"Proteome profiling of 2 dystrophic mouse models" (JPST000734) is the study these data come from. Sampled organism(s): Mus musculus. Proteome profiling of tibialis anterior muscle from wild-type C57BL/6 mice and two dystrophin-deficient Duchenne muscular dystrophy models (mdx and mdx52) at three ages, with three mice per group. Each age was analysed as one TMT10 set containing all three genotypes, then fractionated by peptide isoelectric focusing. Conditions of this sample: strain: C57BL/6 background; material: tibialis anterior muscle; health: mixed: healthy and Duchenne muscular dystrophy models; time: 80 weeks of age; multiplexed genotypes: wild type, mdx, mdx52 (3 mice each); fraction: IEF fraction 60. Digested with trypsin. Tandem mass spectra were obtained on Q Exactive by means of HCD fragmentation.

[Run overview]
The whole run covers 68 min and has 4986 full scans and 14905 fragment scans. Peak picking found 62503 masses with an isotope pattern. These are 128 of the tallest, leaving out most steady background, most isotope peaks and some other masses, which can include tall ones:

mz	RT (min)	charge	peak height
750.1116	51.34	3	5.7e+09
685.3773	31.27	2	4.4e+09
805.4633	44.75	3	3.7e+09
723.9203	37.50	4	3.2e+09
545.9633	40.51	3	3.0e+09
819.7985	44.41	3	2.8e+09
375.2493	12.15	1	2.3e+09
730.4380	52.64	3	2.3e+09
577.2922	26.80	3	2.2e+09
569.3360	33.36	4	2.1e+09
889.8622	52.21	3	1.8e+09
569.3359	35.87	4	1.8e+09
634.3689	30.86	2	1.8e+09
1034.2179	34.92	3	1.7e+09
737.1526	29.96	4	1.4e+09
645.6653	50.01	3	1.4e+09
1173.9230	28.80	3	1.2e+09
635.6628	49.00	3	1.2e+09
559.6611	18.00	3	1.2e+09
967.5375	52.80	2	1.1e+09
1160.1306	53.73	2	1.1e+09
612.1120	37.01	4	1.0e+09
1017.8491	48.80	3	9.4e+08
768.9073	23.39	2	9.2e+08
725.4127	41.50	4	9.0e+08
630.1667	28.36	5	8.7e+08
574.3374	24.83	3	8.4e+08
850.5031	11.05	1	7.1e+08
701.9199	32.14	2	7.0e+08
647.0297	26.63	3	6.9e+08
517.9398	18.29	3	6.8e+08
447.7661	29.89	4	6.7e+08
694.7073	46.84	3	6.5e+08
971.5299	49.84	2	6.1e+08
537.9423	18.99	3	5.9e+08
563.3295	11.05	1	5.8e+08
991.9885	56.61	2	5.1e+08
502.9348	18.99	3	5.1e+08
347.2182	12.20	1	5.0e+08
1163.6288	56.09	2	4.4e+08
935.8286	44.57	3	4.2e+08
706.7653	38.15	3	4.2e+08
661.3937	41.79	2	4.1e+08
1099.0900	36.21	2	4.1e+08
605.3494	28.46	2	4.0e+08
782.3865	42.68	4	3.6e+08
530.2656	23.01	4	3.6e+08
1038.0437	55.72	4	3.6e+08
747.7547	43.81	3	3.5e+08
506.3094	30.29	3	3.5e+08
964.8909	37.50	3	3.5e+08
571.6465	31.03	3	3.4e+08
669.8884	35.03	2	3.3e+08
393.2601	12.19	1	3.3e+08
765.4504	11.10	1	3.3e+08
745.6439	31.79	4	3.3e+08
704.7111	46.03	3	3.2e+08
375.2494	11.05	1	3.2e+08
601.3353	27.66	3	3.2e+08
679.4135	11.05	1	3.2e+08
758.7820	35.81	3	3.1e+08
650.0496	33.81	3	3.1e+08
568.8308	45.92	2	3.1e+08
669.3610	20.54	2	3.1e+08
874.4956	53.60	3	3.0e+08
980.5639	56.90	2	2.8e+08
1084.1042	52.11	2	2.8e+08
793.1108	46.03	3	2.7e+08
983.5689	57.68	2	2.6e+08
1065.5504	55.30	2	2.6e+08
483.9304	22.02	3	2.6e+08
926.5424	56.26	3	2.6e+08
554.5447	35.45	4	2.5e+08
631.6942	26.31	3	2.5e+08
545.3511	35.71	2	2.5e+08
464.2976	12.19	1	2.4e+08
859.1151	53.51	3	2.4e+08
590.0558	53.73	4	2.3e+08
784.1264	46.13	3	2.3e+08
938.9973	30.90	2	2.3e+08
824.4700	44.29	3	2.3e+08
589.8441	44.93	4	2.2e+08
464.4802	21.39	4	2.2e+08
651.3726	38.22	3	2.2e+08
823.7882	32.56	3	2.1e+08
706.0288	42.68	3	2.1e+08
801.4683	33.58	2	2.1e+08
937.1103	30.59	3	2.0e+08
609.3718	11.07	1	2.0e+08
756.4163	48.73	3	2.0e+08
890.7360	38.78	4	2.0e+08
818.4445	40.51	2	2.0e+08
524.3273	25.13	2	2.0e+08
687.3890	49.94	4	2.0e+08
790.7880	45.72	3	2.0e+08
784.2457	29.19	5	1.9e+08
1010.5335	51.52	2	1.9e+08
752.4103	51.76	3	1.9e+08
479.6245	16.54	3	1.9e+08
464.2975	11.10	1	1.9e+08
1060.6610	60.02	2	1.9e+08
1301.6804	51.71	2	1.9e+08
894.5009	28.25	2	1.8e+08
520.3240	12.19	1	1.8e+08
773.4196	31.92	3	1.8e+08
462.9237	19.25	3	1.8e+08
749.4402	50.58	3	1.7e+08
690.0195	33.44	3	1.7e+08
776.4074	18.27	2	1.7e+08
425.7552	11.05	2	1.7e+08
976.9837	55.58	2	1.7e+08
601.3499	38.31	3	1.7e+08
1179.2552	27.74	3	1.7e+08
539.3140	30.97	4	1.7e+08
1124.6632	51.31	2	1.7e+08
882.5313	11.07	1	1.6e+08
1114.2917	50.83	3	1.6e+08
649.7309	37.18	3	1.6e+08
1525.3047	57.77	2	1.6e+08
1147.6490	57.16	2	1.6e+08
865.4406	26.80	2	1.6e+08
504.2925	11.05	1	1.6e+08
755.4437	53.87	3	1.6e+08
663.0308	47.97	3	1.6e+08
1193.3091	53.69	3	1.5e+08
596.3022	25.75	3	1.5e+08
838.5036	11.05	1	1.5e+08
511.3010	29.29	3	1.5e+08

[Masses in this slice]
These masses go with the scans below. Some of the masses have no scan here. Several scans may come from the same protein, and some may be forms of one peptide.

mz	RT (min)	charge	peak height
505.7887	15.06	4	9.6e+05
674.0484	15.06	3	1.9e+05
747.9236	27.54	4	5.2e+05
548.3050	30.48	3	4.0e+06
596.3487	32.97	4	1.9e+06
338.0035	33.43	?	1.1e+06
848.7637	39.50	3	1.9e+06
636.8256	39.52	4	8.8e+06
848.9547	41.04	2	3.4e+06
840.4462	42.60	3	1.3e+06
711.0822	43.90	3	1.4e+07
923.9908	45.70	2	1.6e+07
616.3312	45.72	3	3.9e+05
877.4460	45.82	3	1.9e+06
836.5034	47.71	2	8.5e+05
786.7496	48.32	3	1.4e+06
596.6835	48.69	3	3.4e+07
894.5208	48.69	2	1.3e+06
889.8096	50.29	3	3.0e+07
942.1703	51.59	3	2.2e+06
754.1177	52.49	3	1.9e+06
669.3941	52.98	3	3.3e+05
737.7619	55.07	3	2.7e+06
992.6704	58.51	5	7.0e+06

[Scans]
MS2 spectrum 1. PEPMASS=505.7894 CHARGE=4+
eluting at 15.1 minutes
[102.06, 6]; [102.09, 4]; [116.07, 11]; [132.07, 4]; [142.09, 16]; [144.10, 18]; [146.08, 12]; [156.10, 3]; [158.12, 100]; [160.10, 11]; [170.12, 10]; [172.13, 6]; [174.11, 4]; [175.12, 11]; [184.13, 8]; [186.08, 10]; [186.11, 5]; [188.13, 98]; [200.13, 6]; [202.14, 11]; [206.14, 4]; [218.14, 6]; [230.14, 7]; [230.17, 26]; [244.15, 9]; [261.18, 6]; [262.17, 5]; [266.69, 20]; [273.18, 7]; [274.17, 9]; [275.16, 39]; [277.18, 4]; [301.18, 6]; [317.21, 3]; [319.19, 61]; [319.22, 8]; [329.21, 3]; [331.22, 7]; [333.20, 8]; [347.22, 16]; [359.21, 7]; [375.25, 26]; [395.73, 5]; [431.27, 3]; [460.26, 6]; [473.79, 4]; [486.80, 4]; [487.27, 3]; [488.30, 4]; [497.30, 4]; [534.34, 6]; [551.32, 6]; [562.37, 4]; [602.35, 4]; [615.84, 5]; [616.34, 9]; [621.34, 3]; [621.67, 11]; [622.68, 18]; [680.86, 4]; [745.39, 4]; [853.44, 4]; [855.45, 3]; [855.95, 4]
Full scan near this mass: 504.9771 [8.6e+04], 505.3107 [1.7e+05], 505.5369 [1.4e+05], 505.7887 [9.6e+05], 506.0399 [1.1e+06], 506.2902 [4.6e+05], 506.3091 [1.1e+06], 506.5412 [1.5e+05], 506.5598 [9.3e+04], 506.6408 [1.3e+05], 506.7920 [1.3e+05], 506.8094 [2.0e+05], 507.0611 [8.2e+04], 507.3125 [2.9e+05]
Ions assigned:
230.17 → whole tag
266.69 → y2^2
175.12 → y1
331.22 → y3^2
359.21 → b1
551.32 → b5^2
460.26 → y5^2
102.06 → immonium E
615.84 → b6^2
395.73 → y4^2
486.80 → b4^2
487.27 → b2
Best candidate: [+229.1629]-EQQK[+229.1629]EEEEK[+229.1629]R
Reliability: very likely
Protein: Motile sperm domain-containing protein 1 (Mospd1, Q8VEL0)

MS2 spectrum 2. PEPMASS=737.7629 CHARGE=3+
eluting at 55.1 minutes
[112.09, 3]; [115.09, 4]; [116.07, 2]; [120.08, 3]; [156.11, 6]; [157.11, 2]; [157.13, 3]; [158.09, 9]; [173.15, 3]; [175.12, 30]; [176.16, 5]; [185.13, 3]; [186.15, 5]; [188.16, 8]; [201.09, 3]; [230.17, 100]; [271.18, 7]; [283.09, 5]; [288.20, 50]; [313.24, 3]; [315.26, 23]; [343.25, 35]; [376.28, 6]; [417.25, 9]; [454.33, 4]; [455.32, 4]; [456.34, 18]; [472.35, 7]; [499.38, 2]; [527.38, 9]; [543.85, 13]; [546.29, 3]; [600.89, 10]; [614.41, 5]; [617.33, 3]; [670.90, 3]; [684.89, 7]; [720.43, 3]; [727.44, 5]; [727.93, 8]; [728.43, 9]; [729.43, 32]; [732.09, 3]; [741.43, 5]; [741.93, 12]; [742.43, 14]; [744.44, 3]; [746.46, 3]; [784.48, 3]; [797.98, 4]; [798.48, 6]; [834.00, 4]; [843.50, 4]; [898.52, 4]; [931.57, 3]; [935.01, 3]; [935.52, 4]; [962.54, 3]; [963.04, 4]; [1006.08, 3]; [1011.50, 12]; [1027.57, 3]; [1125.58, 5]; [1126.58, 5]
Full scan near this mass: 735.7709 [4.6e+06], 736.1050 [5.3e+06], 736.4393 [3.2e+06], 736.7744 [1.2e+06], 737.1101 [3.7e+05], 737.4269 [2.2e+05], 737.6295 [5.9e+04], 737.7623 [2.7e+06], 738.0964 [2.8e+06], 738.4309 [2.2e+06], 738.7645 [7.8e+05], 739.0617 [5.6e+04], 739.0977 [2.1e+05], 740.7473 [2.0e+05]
Ions assigned: none
Best candidate: unidentified

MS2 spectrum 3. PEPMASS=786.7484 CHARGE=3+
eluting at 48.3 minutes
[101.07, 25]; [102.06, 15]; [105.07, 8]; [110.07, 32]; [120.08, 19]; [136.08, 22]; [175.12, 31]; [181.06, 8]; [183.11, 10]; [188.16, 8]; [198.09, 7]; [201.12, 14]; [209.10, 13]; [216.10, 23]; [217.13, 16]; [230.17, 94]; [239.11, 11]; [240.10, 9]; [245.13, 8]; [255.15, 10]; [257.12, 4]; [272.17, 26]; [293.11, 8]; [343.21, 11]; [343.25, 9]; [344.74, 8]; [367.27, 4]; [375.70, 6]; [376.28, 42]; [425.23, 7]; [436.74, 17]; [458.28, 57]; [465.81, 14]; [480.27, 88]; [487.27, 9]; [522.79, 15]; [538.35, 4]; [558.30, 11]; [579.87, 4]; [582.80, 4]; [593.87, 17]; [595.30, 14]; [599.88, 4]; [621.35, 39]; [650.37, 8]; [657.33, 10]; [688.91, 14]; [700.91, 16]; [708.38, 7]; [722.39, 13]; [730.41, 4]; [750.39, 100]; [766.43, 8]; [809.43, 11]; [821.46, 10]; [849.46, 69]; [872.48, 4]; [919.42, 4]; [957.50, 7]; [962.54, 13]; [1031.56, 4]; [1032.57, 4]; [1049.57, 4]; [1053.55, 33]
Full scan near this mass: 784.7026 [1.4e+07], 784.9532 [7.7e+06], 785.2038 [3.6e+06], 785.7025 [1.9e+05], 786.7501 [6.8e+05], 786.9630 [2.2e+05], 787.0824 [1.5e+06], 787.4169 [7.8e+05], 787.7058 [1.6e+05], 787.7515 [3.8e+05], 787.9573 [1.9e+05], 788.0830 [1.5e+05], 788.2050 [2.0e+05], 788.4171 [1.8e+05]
Ions assigned:
750.39 → b3
230.17 → whole tag
480.27 → y4
849.46 → b4
458.28 → b1
621.35 → b2
1053.55 → y9
110.07 → immonium H
175.12 → y1
272.17 → y2
101.07 → immonium Q
216.10 → internal SQ
136.08 → immonium Y
120.08 → immonium F
217.13 → internal PF-28
102.06 → immonium E
595.30 → y5
201.12 → internal LS
722.39 → a3
962.54 → b5
209.10 → internal HA
809.43 → y7
343.21 → y3
183.11 → internal LS-18
255.15 → y2-17
245.13 → internal PF
293.11 → internal YE
708.38 → y6
198.09 → internal SQ-18
425.23 → b4^2
375.70 → b3^2
1032.57 → b6-18 M+1
1031.56 → b6-18
1049.57 → b6
257.12 → internal QQ
Best candidate: [+229.1629]-K[+100.0160]YEVLSQQPFTLDHAPR
Reliability: very likely
Protein: Titin (Ttn, A2ASS6)

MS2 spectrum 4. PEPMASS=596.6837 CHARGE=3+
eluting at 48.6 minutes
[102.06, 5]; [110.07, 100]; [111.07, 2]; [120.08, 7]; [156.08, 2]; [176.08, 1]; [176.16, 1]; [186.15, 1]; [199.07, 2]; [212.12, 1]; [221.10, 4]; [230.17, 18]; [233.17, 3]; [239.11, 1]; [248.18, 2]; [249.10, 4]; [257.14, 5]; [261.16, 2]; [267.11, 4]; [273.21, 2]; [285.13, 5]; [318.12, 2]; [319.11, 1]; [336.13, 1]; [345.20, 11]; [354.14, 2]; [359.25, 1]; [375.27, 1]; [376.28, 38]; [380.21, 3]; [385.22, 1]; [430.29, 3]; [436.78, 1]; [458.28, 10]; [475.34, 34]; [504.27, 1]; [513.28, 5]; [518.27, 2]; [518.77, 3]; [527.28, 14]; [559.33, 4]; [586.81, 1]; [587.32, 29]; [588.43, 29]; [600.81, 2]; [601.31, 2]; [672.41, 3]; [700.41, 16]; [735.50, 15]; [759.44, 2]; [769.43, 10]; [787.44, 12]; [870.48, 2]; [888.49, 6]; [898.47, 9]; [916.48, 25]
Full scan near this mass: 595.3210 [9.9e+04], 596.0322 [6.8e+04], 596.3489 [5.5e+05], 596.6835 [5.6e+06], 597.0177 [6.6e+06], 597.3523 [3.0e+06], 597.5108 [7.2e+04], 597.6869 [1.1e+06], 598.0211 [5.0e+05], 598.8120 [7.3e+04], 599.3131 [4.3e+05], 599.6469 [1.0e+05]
Ions assigned:
110.07 → immonium H
376.28 → y1
475.34 → y2
587.32 → b3
588.43 → y3
916.48 → b6
230.17 → whole tag
700.41 → b4
735.50 → y4
527.28 → b7^2
787.44 → b5
345.20 → b1
769.43 → b5-18
458.28 → b2
898.47 → b6-18
120.08 → immonium F
888.49 → a6
285.13 → internal HF
257.14 → internal HF-28
102.06 → immonium E
267.11 → internal EH
249.10 → internal EH-18
559.33 → a3
672.41 → a4
430.29 → a2
233.17 → internal FL-28
518.27 → b7-18^2
601.31 → b8^2 M+1
354.14 → internal SEH
759.44 → a5
600.81 → b8^2
261.16 → internal FL
336.13 → internal SEH-18
239.11 → internal EH-28
436.78 → y5^2
359.25 → y1-17
Best candidate: [+229.1629]-DIELSEHFLVK[+229.1629]
Reliability: near certain
Protein: Myomesin 2 (Myom2, Q14BI5)

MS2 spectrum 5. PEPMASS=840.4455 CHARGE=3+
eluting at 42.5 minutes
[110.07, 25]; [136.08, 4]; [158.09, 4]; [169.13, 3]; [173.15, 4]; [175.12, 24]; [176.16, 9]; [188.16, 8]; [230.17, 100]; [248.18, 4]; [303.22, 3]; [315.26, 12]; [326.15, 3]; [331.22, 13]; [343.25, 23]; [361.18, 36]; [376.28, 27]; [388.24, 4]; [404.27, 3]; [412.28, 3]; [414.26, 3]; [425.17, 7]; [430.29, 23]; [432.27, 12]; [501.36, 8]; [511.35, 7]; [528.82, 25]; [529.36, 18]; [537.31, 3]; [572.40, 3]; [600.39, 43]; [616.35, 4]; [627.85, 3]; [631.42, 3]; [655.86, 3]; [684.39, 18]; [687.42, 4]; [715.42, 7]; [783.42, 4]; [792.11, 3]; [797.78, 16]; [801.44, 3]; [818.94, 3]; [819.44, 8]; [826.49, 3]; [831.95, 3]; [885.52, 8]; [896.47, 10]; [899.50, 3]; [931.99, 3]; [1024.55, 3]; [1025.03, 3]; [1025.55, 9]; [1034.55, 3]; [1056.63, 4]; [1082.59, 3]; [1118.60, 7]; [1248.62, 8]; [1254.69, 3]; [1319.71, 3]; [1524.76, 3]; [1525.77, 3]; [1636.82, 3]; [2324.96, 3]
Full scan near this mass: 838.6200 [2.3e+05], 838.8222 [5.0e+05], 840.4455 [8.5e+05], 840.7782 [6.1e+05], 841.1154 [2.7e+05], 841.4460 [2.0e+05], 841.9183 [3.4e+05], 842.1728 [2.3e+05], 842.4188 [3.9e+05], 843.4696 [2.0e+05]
Ions assigned:
230.17 → whole tag
600.39 → b4
376.28 → y1
528.82 → y4^2
430.29 → b2
343.25 → b1
529.36 → b3
315.26 → a1
501.36 → a3
511.35 → b3-18
136.08 → immonium Y
1056.63 → y4
826.49 → b6
412.28 → b2-18
1254.69 → y6-64
572.40 → a4
1024.55 → b8-64
Best candidate: [+229.1629]-LSVAPEM[+15.9949]DIM[+15.9949]DYC[+57.0215]K[+229.1629]K[+229.1629]
Reliability: near certain
Protein: Ubiquitin thioesterase otulin (Otulin, Q3UCV8)

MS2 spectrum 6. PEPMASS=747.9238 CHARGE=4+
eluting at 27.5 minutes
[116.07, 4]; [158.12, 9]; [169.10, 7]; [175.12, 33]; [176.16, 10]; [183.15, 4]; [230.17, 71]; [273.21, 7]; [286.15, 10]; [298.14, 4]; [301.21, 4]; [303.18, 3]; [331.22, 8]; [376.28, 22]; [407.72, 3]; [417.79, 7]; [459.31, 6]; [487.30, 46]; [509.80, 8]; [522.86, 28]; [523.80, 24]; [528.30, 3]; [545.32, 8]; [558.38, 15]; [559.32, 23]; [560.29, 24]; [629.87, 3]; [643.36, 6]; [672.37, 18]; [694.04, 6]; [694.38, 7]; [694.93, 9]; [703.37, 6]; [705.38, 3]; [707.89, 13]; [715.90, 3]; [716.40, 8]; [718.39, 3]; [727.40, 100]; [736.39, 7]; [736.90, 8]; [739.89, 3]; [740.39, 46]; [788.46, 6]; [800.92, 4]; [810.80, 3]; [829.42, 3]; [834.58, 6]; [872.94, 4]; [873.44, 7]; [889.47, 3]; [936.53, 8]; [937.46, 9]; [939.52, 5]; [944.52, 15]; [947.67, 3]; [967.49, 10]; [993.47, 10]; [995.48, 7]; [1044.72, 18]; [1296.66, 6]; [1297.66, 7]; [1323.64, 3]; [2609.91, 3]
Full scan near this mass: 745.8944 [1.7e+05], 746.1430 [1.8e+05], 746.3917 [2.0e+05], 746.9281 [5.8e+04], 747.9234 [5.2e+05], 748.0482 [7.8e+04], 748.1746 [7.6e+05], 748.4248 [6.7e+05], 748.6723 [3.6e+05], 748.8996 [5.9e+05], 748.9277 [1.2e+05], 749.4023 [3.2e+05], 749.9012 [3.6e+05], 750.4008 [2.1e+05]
Ions assigned:
230.17 → whole tag
522.86 → y5^2
560.29 → b4
523.80 → b6^2
559.32 → b7^2
376.28 → y1
1044.72 → y5
558.38 → y6^2
707.89 → b10^2
694.93 → y9^2
937.46 → b15^2
736.90 → b11^2 M+1
936.53 → y14^2
417.79 → y3^2
169.10 → internal AP
736.39 → b11^2
273.21 → a1
873.44 → b14^2 M+1
643.36 → b9^2
834.58 → y3
459.31 → internal TK[+229.1629]
301.21 → b1
872.94 → b14^2
800.92 → b12^2
298.14 → internal EAP
829.42 → b13^2
947.67 → y4
Best candidate: [+229.1629]-ASGDK[+229.1629]EAPAEGEGSEAPITK[+229.1629]K[+229.1629]
Reliability: near certain
Protein: SH3 and PX domain-containing protein 2A (Sh3pxd2a, O89032)

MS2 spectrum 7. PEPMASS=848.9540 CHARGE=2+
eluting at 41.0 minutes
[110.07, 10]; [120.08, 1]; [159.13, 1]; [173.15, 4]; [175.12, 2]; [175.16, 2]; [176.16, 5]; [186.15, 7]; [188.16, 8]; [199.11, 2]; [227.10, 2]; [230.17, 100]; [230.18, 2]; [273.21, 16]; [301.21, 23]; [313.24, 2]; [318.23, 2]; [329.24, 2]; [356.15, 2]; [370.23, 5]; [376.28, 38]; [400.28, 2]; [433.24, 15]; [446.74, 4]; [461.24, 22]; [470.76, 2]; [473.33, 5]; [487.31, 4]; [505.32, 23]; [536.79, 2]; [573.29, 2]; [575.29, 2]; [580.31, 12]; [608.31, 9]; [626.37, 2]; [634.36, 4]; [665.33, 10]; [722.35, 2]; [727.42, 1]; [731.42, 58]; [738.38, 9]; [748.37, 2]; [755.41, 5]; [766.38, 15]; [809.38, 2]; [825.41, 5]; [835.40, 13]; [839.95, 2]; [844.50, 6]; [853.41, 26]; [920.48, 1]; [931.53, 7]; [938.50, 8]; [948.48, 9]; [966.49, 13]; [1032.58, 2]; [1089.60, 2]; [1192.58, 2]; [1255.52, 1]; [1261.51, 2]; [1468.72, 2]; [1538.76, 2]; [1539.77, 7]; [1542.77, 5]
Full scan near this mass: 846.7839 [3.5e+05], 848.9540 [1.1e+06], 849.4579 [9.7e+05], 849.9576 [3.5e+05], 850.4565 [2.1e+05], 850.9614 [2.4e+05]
Ions assigned:
230.17 → whole tag
731.42 → y4
376.28 → y1
853.41 → b6
505.32 → y2
301.21 → b1
461.24 → b2
273.21 → a1
766.38 → b5
433.24 → a2
835.40 → b6-18
966.49 → b7
580.31 → a3
665.33 → b4
608.31 → b3
948.48 → b7-18
738.38 → a5
938.50 → a7
931.53 → y6
844.50 → y5
825.41 → a6
634.36 → y3
487.31 → y2-18
356.15 → internal PEE
1089.60 → y8
1192.58 → b9
1032.58 → y7
839.95 → precursor-18^2
199.11 → internal PE-28
227.10 → internal PE
536.79 → y8-17^2
748.37 → b5-18
120.08 → immonium F
Best candidate: [+229.1629]-AC[+57.0215]FGTSLPEEK[+229.1629]
Reliability: near certain
Protein: Succinate dehydrogenase assembly factor 3, mitochondrial (Sdhaf3, Q8BQU3)

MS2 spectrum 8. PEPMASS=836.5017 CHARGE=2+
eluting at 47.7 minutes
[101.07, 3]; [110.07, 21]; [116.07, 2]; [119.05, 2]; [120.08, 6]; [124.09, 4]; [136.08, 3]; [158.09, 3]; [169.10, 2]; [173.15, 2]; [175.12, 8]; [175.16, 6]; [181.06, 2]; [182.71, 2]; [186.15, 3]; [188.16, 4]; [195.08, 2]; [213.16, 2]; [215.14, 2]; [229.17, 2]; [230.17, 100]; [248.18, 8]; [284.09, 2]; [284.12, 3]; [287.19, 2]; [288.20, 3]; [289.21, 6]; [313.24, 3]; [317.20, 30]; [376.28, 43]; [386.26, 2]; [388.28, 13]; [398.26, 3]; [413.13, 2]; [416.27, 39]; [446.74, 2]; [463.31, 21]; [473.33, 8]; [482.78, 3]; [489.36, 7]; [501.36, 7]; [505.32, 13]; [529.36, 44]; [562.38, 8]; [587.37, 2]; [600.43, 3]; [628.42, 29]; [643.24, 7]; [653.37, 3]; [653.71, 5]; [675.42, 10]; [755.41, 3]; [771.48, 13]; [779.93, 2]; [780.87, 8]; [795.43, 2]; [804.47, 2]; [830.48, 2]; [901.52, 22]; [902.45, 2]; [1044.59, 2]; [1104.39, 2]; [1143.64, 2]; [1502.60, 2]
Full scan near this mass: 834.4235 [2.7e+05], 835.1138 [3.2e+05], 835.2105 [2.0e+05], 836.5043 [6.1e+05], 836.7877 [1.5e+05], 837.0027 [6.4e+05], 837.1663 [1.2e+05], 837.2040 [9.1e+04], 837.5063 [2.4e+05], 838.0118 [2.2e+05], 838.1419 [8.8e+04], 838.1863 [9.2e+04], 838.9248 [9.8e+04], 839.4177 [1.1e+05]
Ions assigned:
230.17 → whole tag
529.36 → b3
376.28 → y1
416.27 → b2
317.20 → b1
628.42 → b4
901.52 → y6
388.28 → a2
771.48 → b5
505.32 → y2
675.42 → y4
501.36 → a3
289.21 → a1
398.26 → b2-18
284.12 → internal PEG
600.43 → a4
1143.64 → y8
1044.59 → y7
804.47 → y5
213.16 → internal VI
Best candidate: [+229.1629]-SVIVE[+14.0157]PEGIEK[+229.1629]
Reliability: very likely
Protein: Pregnancy zone protein (Pzp, Q61838)

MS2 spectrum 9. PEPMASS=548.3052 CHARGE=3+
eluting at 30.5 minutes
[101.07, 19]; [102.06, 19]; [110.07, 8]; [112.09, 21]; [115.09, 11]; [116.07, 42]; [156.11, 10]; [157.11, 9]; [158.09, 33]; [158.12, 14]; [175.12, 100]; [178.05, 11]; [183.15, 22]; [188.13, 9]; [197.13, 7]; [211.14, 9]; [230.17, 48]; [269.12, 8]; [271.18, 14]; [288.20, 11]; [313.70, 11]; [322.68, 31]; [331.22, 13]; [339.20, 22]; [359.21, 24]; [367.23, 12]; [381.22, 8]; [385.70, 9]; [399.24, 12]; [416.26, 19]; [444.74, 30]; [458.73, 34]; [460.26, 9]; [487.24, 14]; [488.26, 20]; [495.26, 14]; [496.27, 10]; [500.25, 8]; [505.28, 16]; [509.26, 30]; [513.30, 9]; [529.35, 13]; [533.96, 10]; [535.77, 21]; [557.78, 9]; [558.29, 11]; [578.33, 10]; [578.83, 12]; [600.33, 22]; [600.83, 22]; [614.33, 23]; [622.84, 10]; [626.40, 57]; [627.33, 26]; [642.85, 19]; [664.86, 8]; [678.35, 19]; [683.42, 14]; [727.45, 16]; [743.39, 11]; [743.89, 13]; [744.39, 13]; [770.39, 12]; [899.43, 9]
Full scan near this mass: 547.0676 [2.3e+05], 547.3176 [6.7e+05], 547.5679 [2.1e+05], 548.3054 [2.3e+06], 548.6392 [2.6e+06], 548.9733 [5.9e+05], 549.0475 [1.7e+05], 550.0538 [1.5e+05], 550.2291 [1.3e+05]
Ions assigned:
175.12 → y1
626.40 → y5
230.17 → whole tag
458.73 → b5^2
158.09 → y1-17
322.68 → b3^2
509.26 → b6^2
627.33 → b3-17
359.21 → b1
614.33 → b8^2
183.15 → internal PI-28
339.20 → internal PIQ
112.09 → immonium R-17
488.26 → b2
642.85 → y10^2
102.06 → immonium E
101.07 → immonium Q
678.35 → b9^2
416.26 → y3
727.45 → y6
271.18 → y2-17
529.35 → y4
331.22 → a1
399.24 → y3-17
578.83 → y9^2 M+1
770.39 → b4-17
288.20 → y2
313.70 → y5^2
558.29 → b7^2 M+1
578.33 → y9^2
211.14 → internal PI
899.43 → b5-17
460.26 → a2
557.78 → b7^2
157.11 → y1-18
385.70 → b4-17^2
500.25 → b6-18^2
Best candidate: [+229.1629]-EERE[+14.0157]ETPIQLR
Reliability: likely
Competing matches: [+229.1629]-EEREE[+14.0157]TPIQLR (long shot)
The site of the modification is ambiguous.
Protein: Telethonin (Tcap, O70548)

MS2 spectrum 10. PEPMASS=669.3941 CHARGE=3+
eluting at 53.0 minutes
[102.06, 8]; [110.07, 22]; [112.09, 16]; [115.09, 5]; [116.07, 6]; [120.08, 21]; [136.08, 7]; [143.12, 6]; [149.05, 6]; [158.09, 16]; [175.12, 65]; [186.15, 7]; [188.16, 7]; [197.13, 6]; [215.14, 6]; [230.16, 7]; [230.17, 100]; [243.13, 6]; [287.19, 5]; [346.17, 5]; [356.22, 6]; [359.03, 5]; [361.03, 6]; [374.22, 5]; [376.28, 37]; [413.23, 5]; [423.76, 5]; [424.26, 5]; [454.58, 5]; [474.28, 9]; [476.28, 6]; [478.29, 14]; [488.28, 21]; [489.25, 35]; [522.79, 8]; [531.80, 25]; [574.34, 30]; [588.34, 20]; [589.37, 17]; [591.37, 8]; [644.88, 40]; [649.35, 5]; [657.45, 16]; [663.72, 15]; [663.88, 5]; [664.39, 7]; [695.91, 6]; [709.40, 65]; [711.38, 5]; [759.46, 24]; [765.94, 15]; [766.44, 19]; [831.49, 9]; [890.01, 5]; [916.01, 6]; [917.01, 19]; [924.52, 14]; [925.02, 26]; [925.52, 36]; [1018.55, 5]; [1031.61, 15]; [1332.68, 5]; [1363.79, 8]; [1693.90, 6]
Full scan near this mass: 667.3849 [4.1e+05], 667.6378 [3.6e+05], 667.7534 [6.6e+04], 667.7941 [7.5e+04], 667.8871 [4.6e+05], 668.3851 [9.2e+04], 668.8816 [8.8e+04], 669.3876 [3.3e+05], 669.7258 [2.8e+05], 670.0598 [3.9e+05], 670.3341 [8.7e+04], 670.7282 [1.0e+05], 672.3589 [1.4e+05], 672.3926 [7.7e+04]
Ions assigned:
230.17 → whole tag
709.40 → b9^2
175.12 → y1
644.88 → b8^2
489.25 → b3
574.34 → internal K[+229.1629]ES
531.80 → b6^2
759.46 → y11^2
488.28 → b5^2
588.34 → b7^2
766.44 → b10^2 M+1
589.37 → y5
158.09 → y1-17
112.09 → immonium R-17
765.94 → b10^2
1031.61 → y9
663.72 → precursor-17^3
831.49 → y7
522.79 → b6-18^2
102.06 → immonium E
197.13 → internal IT-18
243.13 → internal LE
476.28 → y4
215.14 → internal IT
356.22 → b2-18
374.22 → b2
287.19 → b1
346.17 → y3-17
423.76 → b4^2
Best candidate: [+229.1629]-GSDK[+229.1629]ESILELITSR
Reliability: near certain
Protein: Annexin A6 (Anxa6, P14824)

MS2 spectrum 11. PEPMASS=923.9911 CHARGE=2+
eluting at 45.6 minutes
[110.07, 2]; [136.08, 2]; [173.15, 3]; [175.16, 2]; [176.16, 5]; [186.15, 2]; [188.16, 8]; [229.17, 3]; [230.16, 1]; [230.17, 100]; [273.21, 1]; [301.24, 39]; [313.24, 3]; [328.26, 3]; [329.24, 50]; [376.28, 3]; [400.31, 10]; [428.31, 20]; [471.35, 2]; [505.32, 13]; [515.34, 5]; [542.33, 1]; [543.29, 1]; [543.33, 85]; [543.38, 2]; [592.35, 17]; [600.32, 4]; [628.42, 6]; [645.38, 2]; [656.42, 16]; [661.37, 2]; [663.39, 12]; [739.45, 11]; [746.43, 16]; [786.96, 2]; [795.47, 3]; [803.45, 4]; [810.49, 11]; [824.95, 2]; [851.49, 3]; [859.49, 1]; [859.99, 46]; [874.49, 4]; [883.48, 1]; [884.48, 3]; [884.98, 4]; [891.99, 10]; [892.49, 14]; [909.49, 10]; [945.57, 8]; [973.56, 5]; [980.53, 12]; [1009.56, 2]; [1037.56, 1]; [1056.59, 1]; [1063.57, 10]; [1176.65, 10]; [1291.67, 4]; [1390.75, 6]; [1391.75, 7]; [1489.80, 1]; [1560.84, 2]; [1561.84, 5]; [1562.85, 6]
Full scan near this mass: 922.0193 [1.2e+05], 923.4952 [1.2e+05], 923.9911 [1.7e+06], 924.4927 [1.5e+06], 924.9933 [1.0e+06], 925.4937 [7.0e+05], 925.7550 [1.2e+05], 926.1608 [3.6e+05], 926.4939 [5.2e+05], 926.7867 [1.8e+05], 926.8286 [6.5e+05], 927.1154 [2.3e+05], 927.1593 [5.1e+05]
Ions assigned:
230.17 → whole tag
543.33 → b3
329.24 → b1
301.24 → a1
428.31 → b2
592.35 → y3
656.42 → b4
746.43 → y5-64
892.49 → precursor-64^2 M+1
505.32 → y2
980.53 → y7-64
663.39 → y4
810.49 → b6-64
739.45 → b5-64
891.99 → precursor-64^2
909.49 → y6-64
400.31 → a2
628.42 → a4
973.56 → b7-64
515.34 → a3
803.45 → b5
874.49 → b6
645.38 → y4-18
1009.56 → a7
136.08 → immonium Y
1037.56 → b7
Best candidate: [+229.1629]-VVDLM[+15.9949]AYM[+15.9949]ASK[+229.1629]E
Reliability: near certain
Protein: Glyceraldehyde-3-phosphate dehydrogenase (Gapdh, P16858)

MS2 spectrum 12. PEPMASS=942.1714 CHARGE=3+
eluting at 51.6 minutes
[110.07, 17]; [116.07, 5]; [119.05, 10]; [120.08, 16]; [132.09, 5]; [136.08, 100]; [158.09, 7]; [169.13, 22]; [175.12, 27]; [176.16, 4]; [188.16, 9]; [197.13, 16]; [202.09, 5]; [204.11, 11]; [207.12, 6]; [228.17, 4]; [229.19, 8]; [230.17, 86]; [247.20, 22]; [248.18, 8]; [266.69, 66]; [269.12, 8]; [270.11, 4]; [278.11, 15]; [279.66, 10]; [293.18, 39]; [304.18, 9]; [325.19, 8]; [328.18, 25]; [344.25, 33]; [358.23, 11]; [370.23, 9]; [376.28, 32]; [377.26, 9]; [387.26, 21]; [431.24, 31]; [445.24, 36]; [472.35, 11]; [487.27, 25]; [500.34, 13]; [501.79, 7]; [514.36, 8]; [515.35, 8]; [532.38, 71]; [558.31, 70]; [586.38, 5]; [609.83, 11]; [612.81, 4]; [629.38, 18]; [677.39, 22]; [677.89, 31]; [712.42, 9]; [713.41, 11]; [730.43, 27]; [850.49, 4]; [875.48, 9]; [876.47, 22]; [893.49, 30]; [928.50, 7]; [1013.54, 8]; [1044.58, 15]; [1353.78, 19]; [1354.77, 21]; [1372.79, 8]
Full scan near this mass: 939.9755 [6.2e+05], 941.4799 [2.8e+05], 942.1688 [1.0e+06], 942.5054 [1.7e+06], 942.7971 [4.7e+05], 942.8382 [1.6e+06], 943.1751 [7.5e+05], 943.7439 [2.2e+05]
Ions assigned:
136.08 → immonium Y
230.17 → whole tag
532.38 → y2
266.69 → y2^2
677.89 → y9^2 M+1
893.49 → b5
175.12 → y1
730.43 → b4
677.39 → y9^2
169.13 → internal PV-28
876.47 → b5-17
387.26 → b1
1354.77 → y9 M+1
1353.78 → y9
629.38 → b3
197.13 → internal PV
120.08 → immonium F
1044.58 → y6
278.11 → internal YN
500.34 → b2
713.41 → b4-17
472.35 → a2
712.42 → b4-18
875.48 → b5-18
515.35 → y2-17
158.09 → y1-17
612.81 → b8-17^2
Best candidate: [+229.1629]-R[+0.9840]LETYYNATEPVISFYDK[+229.1629]R
Reliability: very likely
Protein: Adenylate kinase isoenzyme 1 (Ak1, Q9R0Y5)

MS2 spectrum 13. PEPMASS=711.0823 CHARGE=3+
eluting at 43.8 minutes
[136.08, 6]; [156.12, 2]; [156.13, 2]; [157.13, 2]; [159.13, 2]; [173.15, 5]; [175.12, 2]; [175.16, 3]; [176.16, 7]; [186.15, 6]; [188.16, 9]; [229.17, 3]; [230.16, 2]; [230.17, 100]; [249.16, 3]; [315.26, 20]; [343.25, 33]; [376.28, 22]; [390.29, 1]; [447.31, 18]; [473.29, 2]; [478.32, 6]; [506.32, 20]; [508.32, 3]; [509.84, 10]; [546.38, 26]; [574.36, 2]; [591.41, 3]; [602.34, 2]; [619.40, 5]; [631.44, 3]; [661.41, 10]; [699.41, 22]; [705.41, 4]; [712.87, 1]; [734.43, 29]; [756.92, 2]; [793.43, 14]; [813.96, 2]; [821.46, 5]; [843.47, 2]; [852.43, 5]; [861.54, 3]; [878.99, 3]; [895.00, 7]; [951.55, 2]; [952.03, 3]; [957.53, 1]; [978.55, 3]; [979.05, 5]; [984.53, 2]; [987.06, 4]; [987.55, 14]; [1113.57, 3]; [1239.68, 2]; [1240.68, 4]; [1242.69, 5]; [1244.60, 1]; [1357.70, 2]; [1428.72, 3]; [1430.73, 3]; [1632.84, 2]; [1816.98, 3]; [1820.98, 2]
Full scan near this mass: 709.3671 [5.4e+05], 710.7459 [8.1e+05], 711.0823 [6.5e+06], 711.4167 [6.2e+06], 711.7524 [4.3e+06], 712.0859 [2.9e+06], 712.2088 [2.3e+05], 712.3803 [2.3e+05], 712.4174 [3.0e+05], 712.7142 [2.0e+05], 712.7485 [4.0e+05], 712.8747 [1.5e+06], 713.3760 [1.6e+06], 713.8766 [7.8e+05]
Ions assigned:
230.17 → whole tag
343.25 → b1
734.43 → b4
546.38 → y3
376.28 → y1
699.41 → y8^2
315.26 → a1
506.32 → b2
447.31 → y2
793.43 → b9^2
509.84 → y5^2
661.41 → y4
895.00 → y11^2
136.08 → immonium Y
478.32 → a2
619.40 → b3
821.46 → b5
705.41 → precursor-17^3
591.41 → a3
1113.57 → b7
984.53 → b6
473.29 → internal K[+229.1629]D
574.36 → y6^2
756.92 → y9^2
602.34 → internal EK[+229.1629]D
Best candidate: [+229.1629]-LYIDSYEK[+229.1629]DVAK[+229.1629]
Reliability: near certain
Protein: Phosphoglucomutase-1 (Pgm1, Q9D0F9)

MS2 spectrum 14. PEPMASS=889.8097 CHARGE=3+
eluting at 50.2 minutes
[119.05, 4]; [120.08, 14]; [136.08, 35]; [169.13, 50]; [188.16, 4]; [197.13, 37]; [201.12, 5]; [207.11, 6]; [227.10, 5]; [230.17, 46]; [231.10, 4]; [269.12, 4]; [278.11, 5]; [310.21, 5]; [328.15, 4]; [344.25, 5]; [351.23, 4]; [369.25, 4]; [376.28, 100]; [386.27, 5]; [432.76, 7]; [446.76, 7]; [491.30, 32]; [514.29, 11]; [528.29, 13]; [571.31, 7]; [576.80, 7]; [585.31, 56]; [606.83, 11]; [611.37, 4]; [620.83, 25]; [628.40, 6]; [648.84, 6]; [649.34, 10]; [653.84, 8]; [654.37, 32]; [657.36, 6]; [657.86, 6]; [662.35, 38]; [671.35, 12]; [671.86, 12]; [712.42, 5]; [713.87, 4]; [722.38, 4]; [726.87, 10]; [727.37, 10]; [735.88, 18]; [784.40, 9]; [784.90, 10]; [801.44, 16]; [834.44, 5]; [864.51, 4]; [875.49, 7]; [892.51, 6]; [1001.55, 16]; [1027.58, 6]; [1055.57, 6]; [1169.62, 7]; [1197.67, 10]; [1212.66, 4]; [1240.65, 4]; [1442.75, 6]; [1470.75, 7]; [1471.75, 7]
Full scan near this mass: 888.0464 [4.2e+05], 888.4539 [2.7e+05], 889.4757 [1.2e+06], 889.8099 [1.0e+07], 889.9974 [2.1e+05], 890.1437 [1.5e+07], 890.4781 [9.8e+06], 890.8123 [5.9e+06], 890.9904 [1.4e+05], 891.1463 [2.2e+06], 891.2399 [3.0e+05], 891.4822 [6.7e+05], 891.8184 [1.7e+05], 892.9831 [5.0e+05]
Ions assigned:
376.28 → y1
585.31 → b7^2
169.13 → internal PV-28
230.17 → whole tag
662.35 → b9-18^2
197.13 → internal PV
136.08 → immonium Y
654.37 → y3
491.30 → y2
620.83 → b8^2
735.88 → b10^2
801.44 → y4
1001.55 → y6
120.08 → immonium F
528.29 → b6^2
671.86 → b9^2 M+1
671.35 → b9^2
784.90 → b11^2 M+1
727.37 → b10-18^2 M+1
1197.67 → y8
726.87 → b10-18^2
784.40 → b11^2
875.49 → b5-17
1471.75 → b10 M+1
1169.62 → b7
446.76 → b5^2
576.80 → b7-17^2
1470.75 → b10
1055.57 → b6
892.51 → b5
1027.58 → a6
628.40 → b3
1442.75 → a10
227.10 → internal EP
386.27 → b1
310.21 → internal PVI
201.12 → internal IS
712.42 → b4-17
278.11 → internal YN
1240.65 → b8
611.37 → b3-17
328.15 → internal TEP
1212.66 → a8
231.10 → internal ET
864.51 → a5
Best candidate: [+229.1629]-RLETYYNATEPVISFYDK[+229.1629]
Reliability: near certain
Protein: Adenylate kinase isoenzyme 1 (Ak1, Q9R0Y5)

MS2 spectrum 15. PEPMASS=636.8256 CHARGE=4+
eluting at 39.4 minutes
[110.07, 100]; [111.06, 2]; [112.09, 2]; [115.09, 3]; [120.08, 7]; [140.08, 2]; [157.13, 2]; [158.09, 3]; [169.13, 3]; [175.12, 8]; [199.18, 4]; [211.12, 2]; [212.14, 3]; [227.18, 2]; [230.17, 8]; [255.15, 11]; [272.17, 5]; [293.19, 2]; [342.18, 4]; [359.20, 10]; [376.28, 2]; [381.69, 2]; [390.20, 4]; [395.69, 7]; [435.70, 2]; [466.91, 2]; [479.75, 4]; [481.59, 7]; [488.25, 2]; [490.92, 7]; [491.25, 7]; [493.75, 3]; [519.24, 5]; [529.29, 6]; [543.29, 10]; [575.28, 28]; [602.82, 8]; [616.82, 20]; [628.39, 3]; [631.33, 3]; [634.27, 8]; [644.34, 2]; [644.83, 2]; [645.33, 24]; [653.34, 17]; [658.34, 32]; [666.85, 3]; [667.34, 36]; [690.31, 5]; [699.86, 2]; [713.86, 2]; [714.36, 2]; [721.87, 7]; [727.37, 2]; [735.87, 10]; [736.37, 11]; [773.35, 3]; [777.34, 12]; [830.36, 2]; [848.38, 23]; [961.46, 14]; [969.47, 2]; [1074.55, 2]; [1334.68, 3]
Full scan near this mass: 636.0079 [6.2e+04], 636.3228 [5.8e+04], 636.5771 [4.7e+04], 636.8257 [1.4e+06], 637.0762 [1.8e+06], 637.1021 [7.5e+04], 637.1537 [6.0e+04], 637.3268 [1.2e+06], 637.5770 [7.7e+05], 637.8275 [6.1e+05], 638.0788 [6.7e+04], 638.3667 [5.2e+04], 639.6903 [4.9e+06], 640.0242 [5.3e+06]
Ions assigned:
110.07 → immonium H
667.34 → b9^2
658.34 → b9-18^2
575.28 → y5
848.38 → y8
616.82 → b8^2
961.46 → y9
777.34 → y7
736.37 → b10^2 M+1
255.15 → y2-17
359.20 → y3
735.87 → b10^2
543.29 → b7^2
175.12 → y1
634.27 → b3
230.17 → whole tag
120.08 → immonium F
491.25 → a2
395.69 → b4^2
490.92 → b10^3
519.24 → b2
690.31 → y6
272.17 → y2
199.18 → internal LL-28
390.20 → b1
342.18 → y3-17
493.75 → b6^2
158.09 → y1-17
773.35 → b4-17
1074.55 → y10
830.36 → y8-18
969.47 → b6-17
112.09 → immonium R-17
435.70 → b5-17^2
227.18 → internal LL
488.25 → y4
727.37 → b10-17^2
Best candidate: [+229.1629]-C[+57.0215]EDRPVVFTHLLASDSESPR
Reliability: near certain
Protein: UPF0598 protein C8orf82 homolog (Q8VE95)

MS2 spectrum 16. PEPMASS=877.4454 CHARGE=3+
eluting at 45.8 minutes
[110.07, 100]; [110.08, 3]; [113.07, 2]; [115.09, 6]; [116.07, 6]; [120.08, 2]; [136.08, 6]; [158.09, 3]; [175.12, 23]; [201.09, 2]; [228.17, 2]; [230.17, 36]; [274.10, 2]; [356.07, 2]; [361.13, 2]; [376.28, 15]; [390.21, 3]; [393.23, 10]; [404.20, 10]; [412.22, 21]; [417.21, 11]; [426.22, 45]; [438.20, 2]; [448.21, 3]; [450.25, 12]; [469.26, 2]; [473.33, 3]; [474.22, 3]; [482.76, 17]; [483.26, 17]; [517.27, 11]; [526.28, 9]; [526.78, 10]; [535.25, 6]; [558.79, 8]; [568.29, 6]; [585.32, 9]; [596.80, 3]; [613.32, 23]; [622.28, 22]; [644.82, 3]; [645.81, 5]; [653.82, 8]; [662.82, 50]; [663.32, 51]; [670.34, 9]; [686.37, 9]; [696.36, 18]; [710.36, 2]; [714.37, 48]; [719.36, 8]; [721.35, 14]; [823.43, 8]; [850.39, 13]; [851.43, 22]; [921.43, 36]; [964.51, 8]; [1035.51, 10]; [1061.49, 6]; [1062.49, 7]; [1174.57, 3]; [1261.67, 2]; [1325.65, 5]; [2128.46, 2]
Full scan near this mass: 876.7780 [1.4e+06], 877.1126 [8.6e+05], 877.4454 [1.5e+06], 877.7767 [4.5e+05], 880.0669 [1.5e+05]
Ions assigned:
110.07 → immonium H
663.32 → b10^2 M+1
662.82 → b10^2
714.37 → b4
426.22 → b5^2
921.43 → y9
230.17 → whole tag
613.32 → b3
175.12 → y1
622.28 → y6
851.43 → b5
696.36 → b4-18
483.26 → b6^2 M+1
482.76 → b6^2
721.35 → y7
850.39 → y8
450.25 → b2
417.21 → b5-18^2
517.27 → b7-18^2
393.23 → b1
526.78 → b7^2 M+1
686.37 → a4
526.28 → b7^2
585.32 → a3
719.36 → b11^2
653.82 → b10-18^2
964.51 → b6
823.43 → a5
136.08 → immonium Y
535.25 → y5
158.09 → y1-17
448.21 → y4
710.36 → b11-18^2
361.13 → internal STGD
201.09 → internal AE
274.10 → internal TGD
Best candidate: [+229.1629]-YGYTHLSTGDLLRAEVSSGSER with an M+3 precursor
Reliability: very likely
Protein: Adenylate kinase isoenzyme 1 (Ak1, Q9R0Y5)

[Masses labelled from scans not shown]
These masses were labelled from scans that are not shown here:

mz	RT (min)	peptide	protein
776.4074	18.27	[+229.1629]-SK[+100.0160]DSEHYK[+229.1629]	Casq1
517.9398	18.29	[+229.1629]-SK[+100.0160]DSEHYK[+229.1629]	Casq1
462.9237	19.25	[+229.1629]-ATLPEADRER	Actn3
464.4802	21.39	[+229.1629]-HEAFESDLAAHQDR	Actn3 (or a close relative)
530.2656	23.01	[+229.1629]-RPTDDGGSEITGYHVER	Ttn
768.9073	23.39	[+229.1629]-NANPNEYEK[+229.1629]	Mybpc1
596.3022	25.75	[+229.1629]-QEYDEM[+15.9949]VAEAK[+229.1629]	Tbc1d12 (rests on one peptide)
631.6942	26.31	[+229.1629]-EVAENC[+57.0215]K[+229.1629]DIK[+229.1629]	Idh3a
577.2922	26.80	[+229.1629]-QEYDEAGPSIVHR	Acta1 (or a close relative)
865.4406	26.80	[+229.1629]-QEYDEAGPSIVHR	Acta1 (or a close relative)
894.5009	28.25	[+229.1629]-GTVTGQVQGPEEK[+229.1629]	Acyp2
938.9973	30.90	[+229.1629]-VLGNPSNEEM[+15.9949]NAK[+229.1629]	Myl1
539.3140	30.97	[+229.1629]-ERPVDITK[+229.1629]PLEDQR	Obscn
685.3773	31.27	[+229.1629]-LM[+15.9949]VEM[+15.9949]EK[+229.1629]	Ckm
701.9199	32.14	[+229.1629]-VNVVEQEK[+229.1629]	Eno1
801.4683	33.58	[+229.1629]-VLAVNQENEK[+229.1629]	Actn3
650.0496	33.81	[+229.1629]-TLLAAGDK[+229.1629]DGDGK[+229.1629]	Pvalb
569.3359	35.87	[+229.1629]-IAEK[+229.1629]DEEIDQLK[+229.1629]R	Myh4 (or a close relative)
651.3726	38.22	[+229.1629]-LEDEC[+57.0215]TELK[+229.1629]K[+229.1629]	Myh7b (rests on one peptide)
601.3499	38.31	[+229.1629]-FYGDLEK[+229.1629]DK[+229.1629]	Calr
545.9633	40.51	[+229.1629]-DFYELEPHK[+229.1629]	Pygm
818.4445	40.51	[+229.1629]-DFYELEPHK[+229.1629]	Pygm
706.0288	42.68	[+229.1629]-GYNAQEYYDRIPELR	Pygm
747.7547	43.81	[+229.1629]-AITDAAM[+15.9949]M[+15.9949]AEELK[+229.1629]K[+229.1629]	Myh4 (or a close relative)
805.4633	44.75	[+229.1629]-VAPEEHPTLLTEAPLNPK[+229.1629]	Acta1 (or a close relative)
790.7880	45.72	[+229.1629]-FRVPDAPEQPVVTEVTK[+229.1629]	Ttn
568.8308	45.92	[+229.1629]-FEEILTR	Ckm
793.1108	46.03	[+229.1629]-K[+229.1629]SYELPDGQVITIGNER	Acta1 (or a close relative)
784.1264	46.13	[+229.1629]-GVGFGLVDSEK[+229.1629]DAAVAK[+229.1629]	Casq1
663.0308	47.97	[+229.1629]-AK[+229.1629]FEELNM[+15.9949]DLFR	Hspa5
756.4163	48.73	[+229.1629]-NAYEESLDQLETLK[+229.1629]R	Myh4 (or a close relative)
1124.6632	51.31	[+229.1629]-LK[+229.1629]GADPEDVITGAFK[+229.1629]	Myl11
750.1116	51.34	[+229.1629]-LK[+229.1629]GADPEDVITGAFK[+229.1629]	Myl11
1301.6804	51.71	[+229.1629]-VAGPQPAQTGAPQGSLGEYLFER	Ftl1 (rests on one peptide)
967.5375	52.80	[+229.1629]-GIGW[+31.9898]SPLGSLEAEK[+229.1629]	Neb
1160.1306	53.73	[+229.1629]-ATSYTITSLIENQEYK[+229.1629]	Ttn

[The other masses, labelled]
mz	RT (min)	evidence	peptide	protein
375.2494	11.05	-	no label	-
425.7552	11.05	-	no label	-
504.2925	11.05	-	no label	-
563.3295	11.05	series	likely a PEG-type polymer or detergent, one of a series with steps of C2H4O	-
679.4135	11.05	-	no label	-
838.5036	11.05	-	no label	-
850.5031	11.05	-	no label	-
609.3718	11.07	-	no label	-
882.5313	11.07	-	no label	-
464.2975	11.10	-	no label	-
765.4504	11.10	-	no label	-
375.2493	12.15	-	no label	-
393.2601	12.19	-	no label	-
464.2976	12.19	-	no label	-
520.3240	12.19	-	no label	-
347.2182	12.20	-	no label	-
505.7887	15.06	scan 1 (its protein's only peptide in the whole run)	[+229.1629]-EQQK[+229.1629]EEEEK[+229.1629]R	Mospd1 (rests on one peptide)
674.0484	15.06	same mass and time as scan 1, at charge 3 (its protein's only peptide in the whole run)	[+229.1629]-EQQK[+229.1629]EEEEK[+229.1629]R	Mospd1 (rests on one peptide)
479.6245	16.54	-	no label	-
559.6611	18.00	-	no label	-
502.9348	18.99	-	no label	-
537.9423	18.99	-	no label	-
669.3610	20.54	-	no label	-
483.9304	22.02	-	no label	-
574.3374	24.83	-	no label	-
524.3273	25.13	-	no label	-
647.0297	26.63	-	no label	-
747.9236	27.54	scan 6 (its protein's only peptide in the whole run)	[+229.1629]-ASGDK[+229.1629]EAPAEGEGSEAPITK[+229.1629]K[+229.1629]	Sh3pxd2a (rests on one peptide)
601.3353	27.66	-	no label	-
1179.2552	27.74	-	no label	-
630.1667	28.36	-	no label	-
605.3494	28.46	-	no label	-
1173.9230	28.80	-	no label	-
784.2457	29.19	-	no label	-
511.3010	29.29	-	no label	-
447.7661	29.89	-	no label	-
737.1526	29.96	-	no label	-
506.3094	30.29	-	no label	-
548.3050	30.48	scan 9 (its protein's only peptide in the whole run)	[+229.1629]-EERE[+14.0157]ETPIQLR (site uncertain)	Tcap (rests on one peptide)
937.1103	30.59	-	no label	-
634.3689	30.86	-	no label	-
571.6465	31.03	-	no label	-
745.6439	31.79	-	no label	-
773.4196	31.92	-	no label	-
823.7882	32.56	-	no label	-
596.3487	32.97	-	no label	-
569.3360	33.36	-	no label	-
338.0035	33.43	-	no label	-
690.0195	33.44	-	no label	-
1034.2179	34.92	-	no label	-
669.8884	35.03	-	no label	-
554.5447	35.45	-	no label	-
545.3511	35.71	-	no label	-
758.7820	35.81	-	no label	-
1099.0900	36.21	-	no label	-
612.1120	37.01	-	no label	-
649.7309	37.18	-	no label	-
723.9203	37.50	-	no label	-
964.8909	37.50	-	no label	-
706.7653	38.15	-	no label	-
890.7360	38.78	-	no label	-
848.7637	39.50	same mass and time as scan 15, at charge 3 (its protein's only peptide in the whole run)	[+229.1629]-C[+57.0215]EDRPVVFTHLLASDSESPR	UPF0598 protein C8orf82 homolog (Q8VE95) (rests on one peptide)
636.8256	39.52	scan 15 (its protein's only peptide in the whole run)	[+229.1629]-C[+57.0215]EDRPVVFTHLLASDSESPR	UPF0598 protein C8orf82 homolog (Q8VE95) (rests on one peptide)
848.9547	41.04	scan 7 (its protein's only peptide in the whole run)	[+229.1629]-AC[+57.0215]FGTSLPEEK[+229.1629]	Sdhaf3 (rests on one peptide)
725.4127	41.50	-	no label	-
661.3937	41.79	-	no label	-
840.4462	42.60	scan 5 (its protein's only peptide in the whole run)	[+229.1629]-LSVAPEM[+15.9949]DIM[+15.9949]DYC[+57.0215]K[+229.1629]K[+229.1629]	Otulin (rests on one peptide)
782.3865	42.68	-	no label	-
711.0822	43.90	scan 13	[+229.1629]-LYIDSYEK[+229.1629]DVAK[+229.1629]	Pgm1
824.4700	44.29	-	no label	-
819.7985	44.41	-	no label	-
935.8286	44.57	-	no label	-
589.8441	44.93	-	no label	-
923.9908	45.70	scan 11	[+229.1629]-VVDLM[+15.9949]AYM[+15.9949]ASK[+229.1629]E	Gapdh
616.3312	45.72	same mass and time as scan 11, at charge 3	[+229.1629]-VVDLM[+15.9949]AYM[+15.9949]ASK[+229.1629]E	Gapdh
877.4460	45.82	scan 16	[+229.1629]-YGYTHLSTGDLLRAEVSSGSER with an M+3 precursor	Ak1
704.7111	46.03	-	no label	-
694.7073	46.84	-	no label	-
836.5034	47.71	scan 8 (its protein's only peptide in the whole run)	[+229.1629]-SVIVE[+14.0157]PEGIEK[+229.1629]	Pzp (rests on one peptide)
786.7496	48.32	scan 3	[+229.1629]-K[+100.0160]YEVLSQQPFTLDHAPR	Ttn
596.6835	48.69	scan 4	[+229.1629]-DIELSEHFLVK[+229.1629]	Myom2
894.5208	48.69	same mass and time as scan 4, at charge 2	[+229.1629]-DIELSEHFLVK[+229.1629]	Myom2
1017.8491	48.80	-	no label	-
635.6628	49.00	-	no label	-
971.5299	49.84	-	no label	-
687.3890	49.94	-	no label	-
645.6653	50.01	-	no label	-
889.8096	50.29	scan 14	[+229.1629]-RLETYYNATEPVISFYDK[+229.1629]	Ak1
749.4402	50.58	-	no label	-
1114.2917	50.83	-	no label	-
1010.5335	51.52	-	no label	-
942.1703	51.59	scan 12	[+229.1629]-R[+0.9840]LETYYNATEPVISFYDK[+229.1629]R	Ak1
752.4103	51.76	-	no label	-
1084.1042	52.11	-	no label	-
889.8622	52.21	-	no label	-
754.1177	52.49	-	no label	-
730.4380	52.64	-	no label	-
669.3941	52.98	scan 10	[+229.1629]-GSDK[+229.1629]ESILELITSR	Anxa6
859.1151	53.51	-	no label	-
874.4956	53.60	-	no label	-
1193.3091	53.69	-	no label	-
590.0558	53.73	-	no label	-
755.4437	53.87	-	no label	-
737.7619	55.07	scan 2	no label	-
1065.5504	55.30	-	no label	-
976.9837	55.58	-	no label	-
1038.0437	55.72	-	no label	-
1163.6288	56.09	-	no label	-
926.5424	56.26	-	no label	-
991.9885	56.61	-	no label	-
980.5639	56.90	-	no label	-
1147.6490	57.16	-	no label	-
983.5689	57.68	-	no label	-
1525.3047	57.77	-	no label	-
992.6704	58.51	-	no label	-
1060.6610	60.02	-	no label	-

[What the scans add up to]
- Scans 12, 14 and 16: 3 peptides of Adenylate kinase isoenzyme 1 (Ak1, Q9R0Y5). These scans cover residues 32-53 and 149-167 of its 194 residues.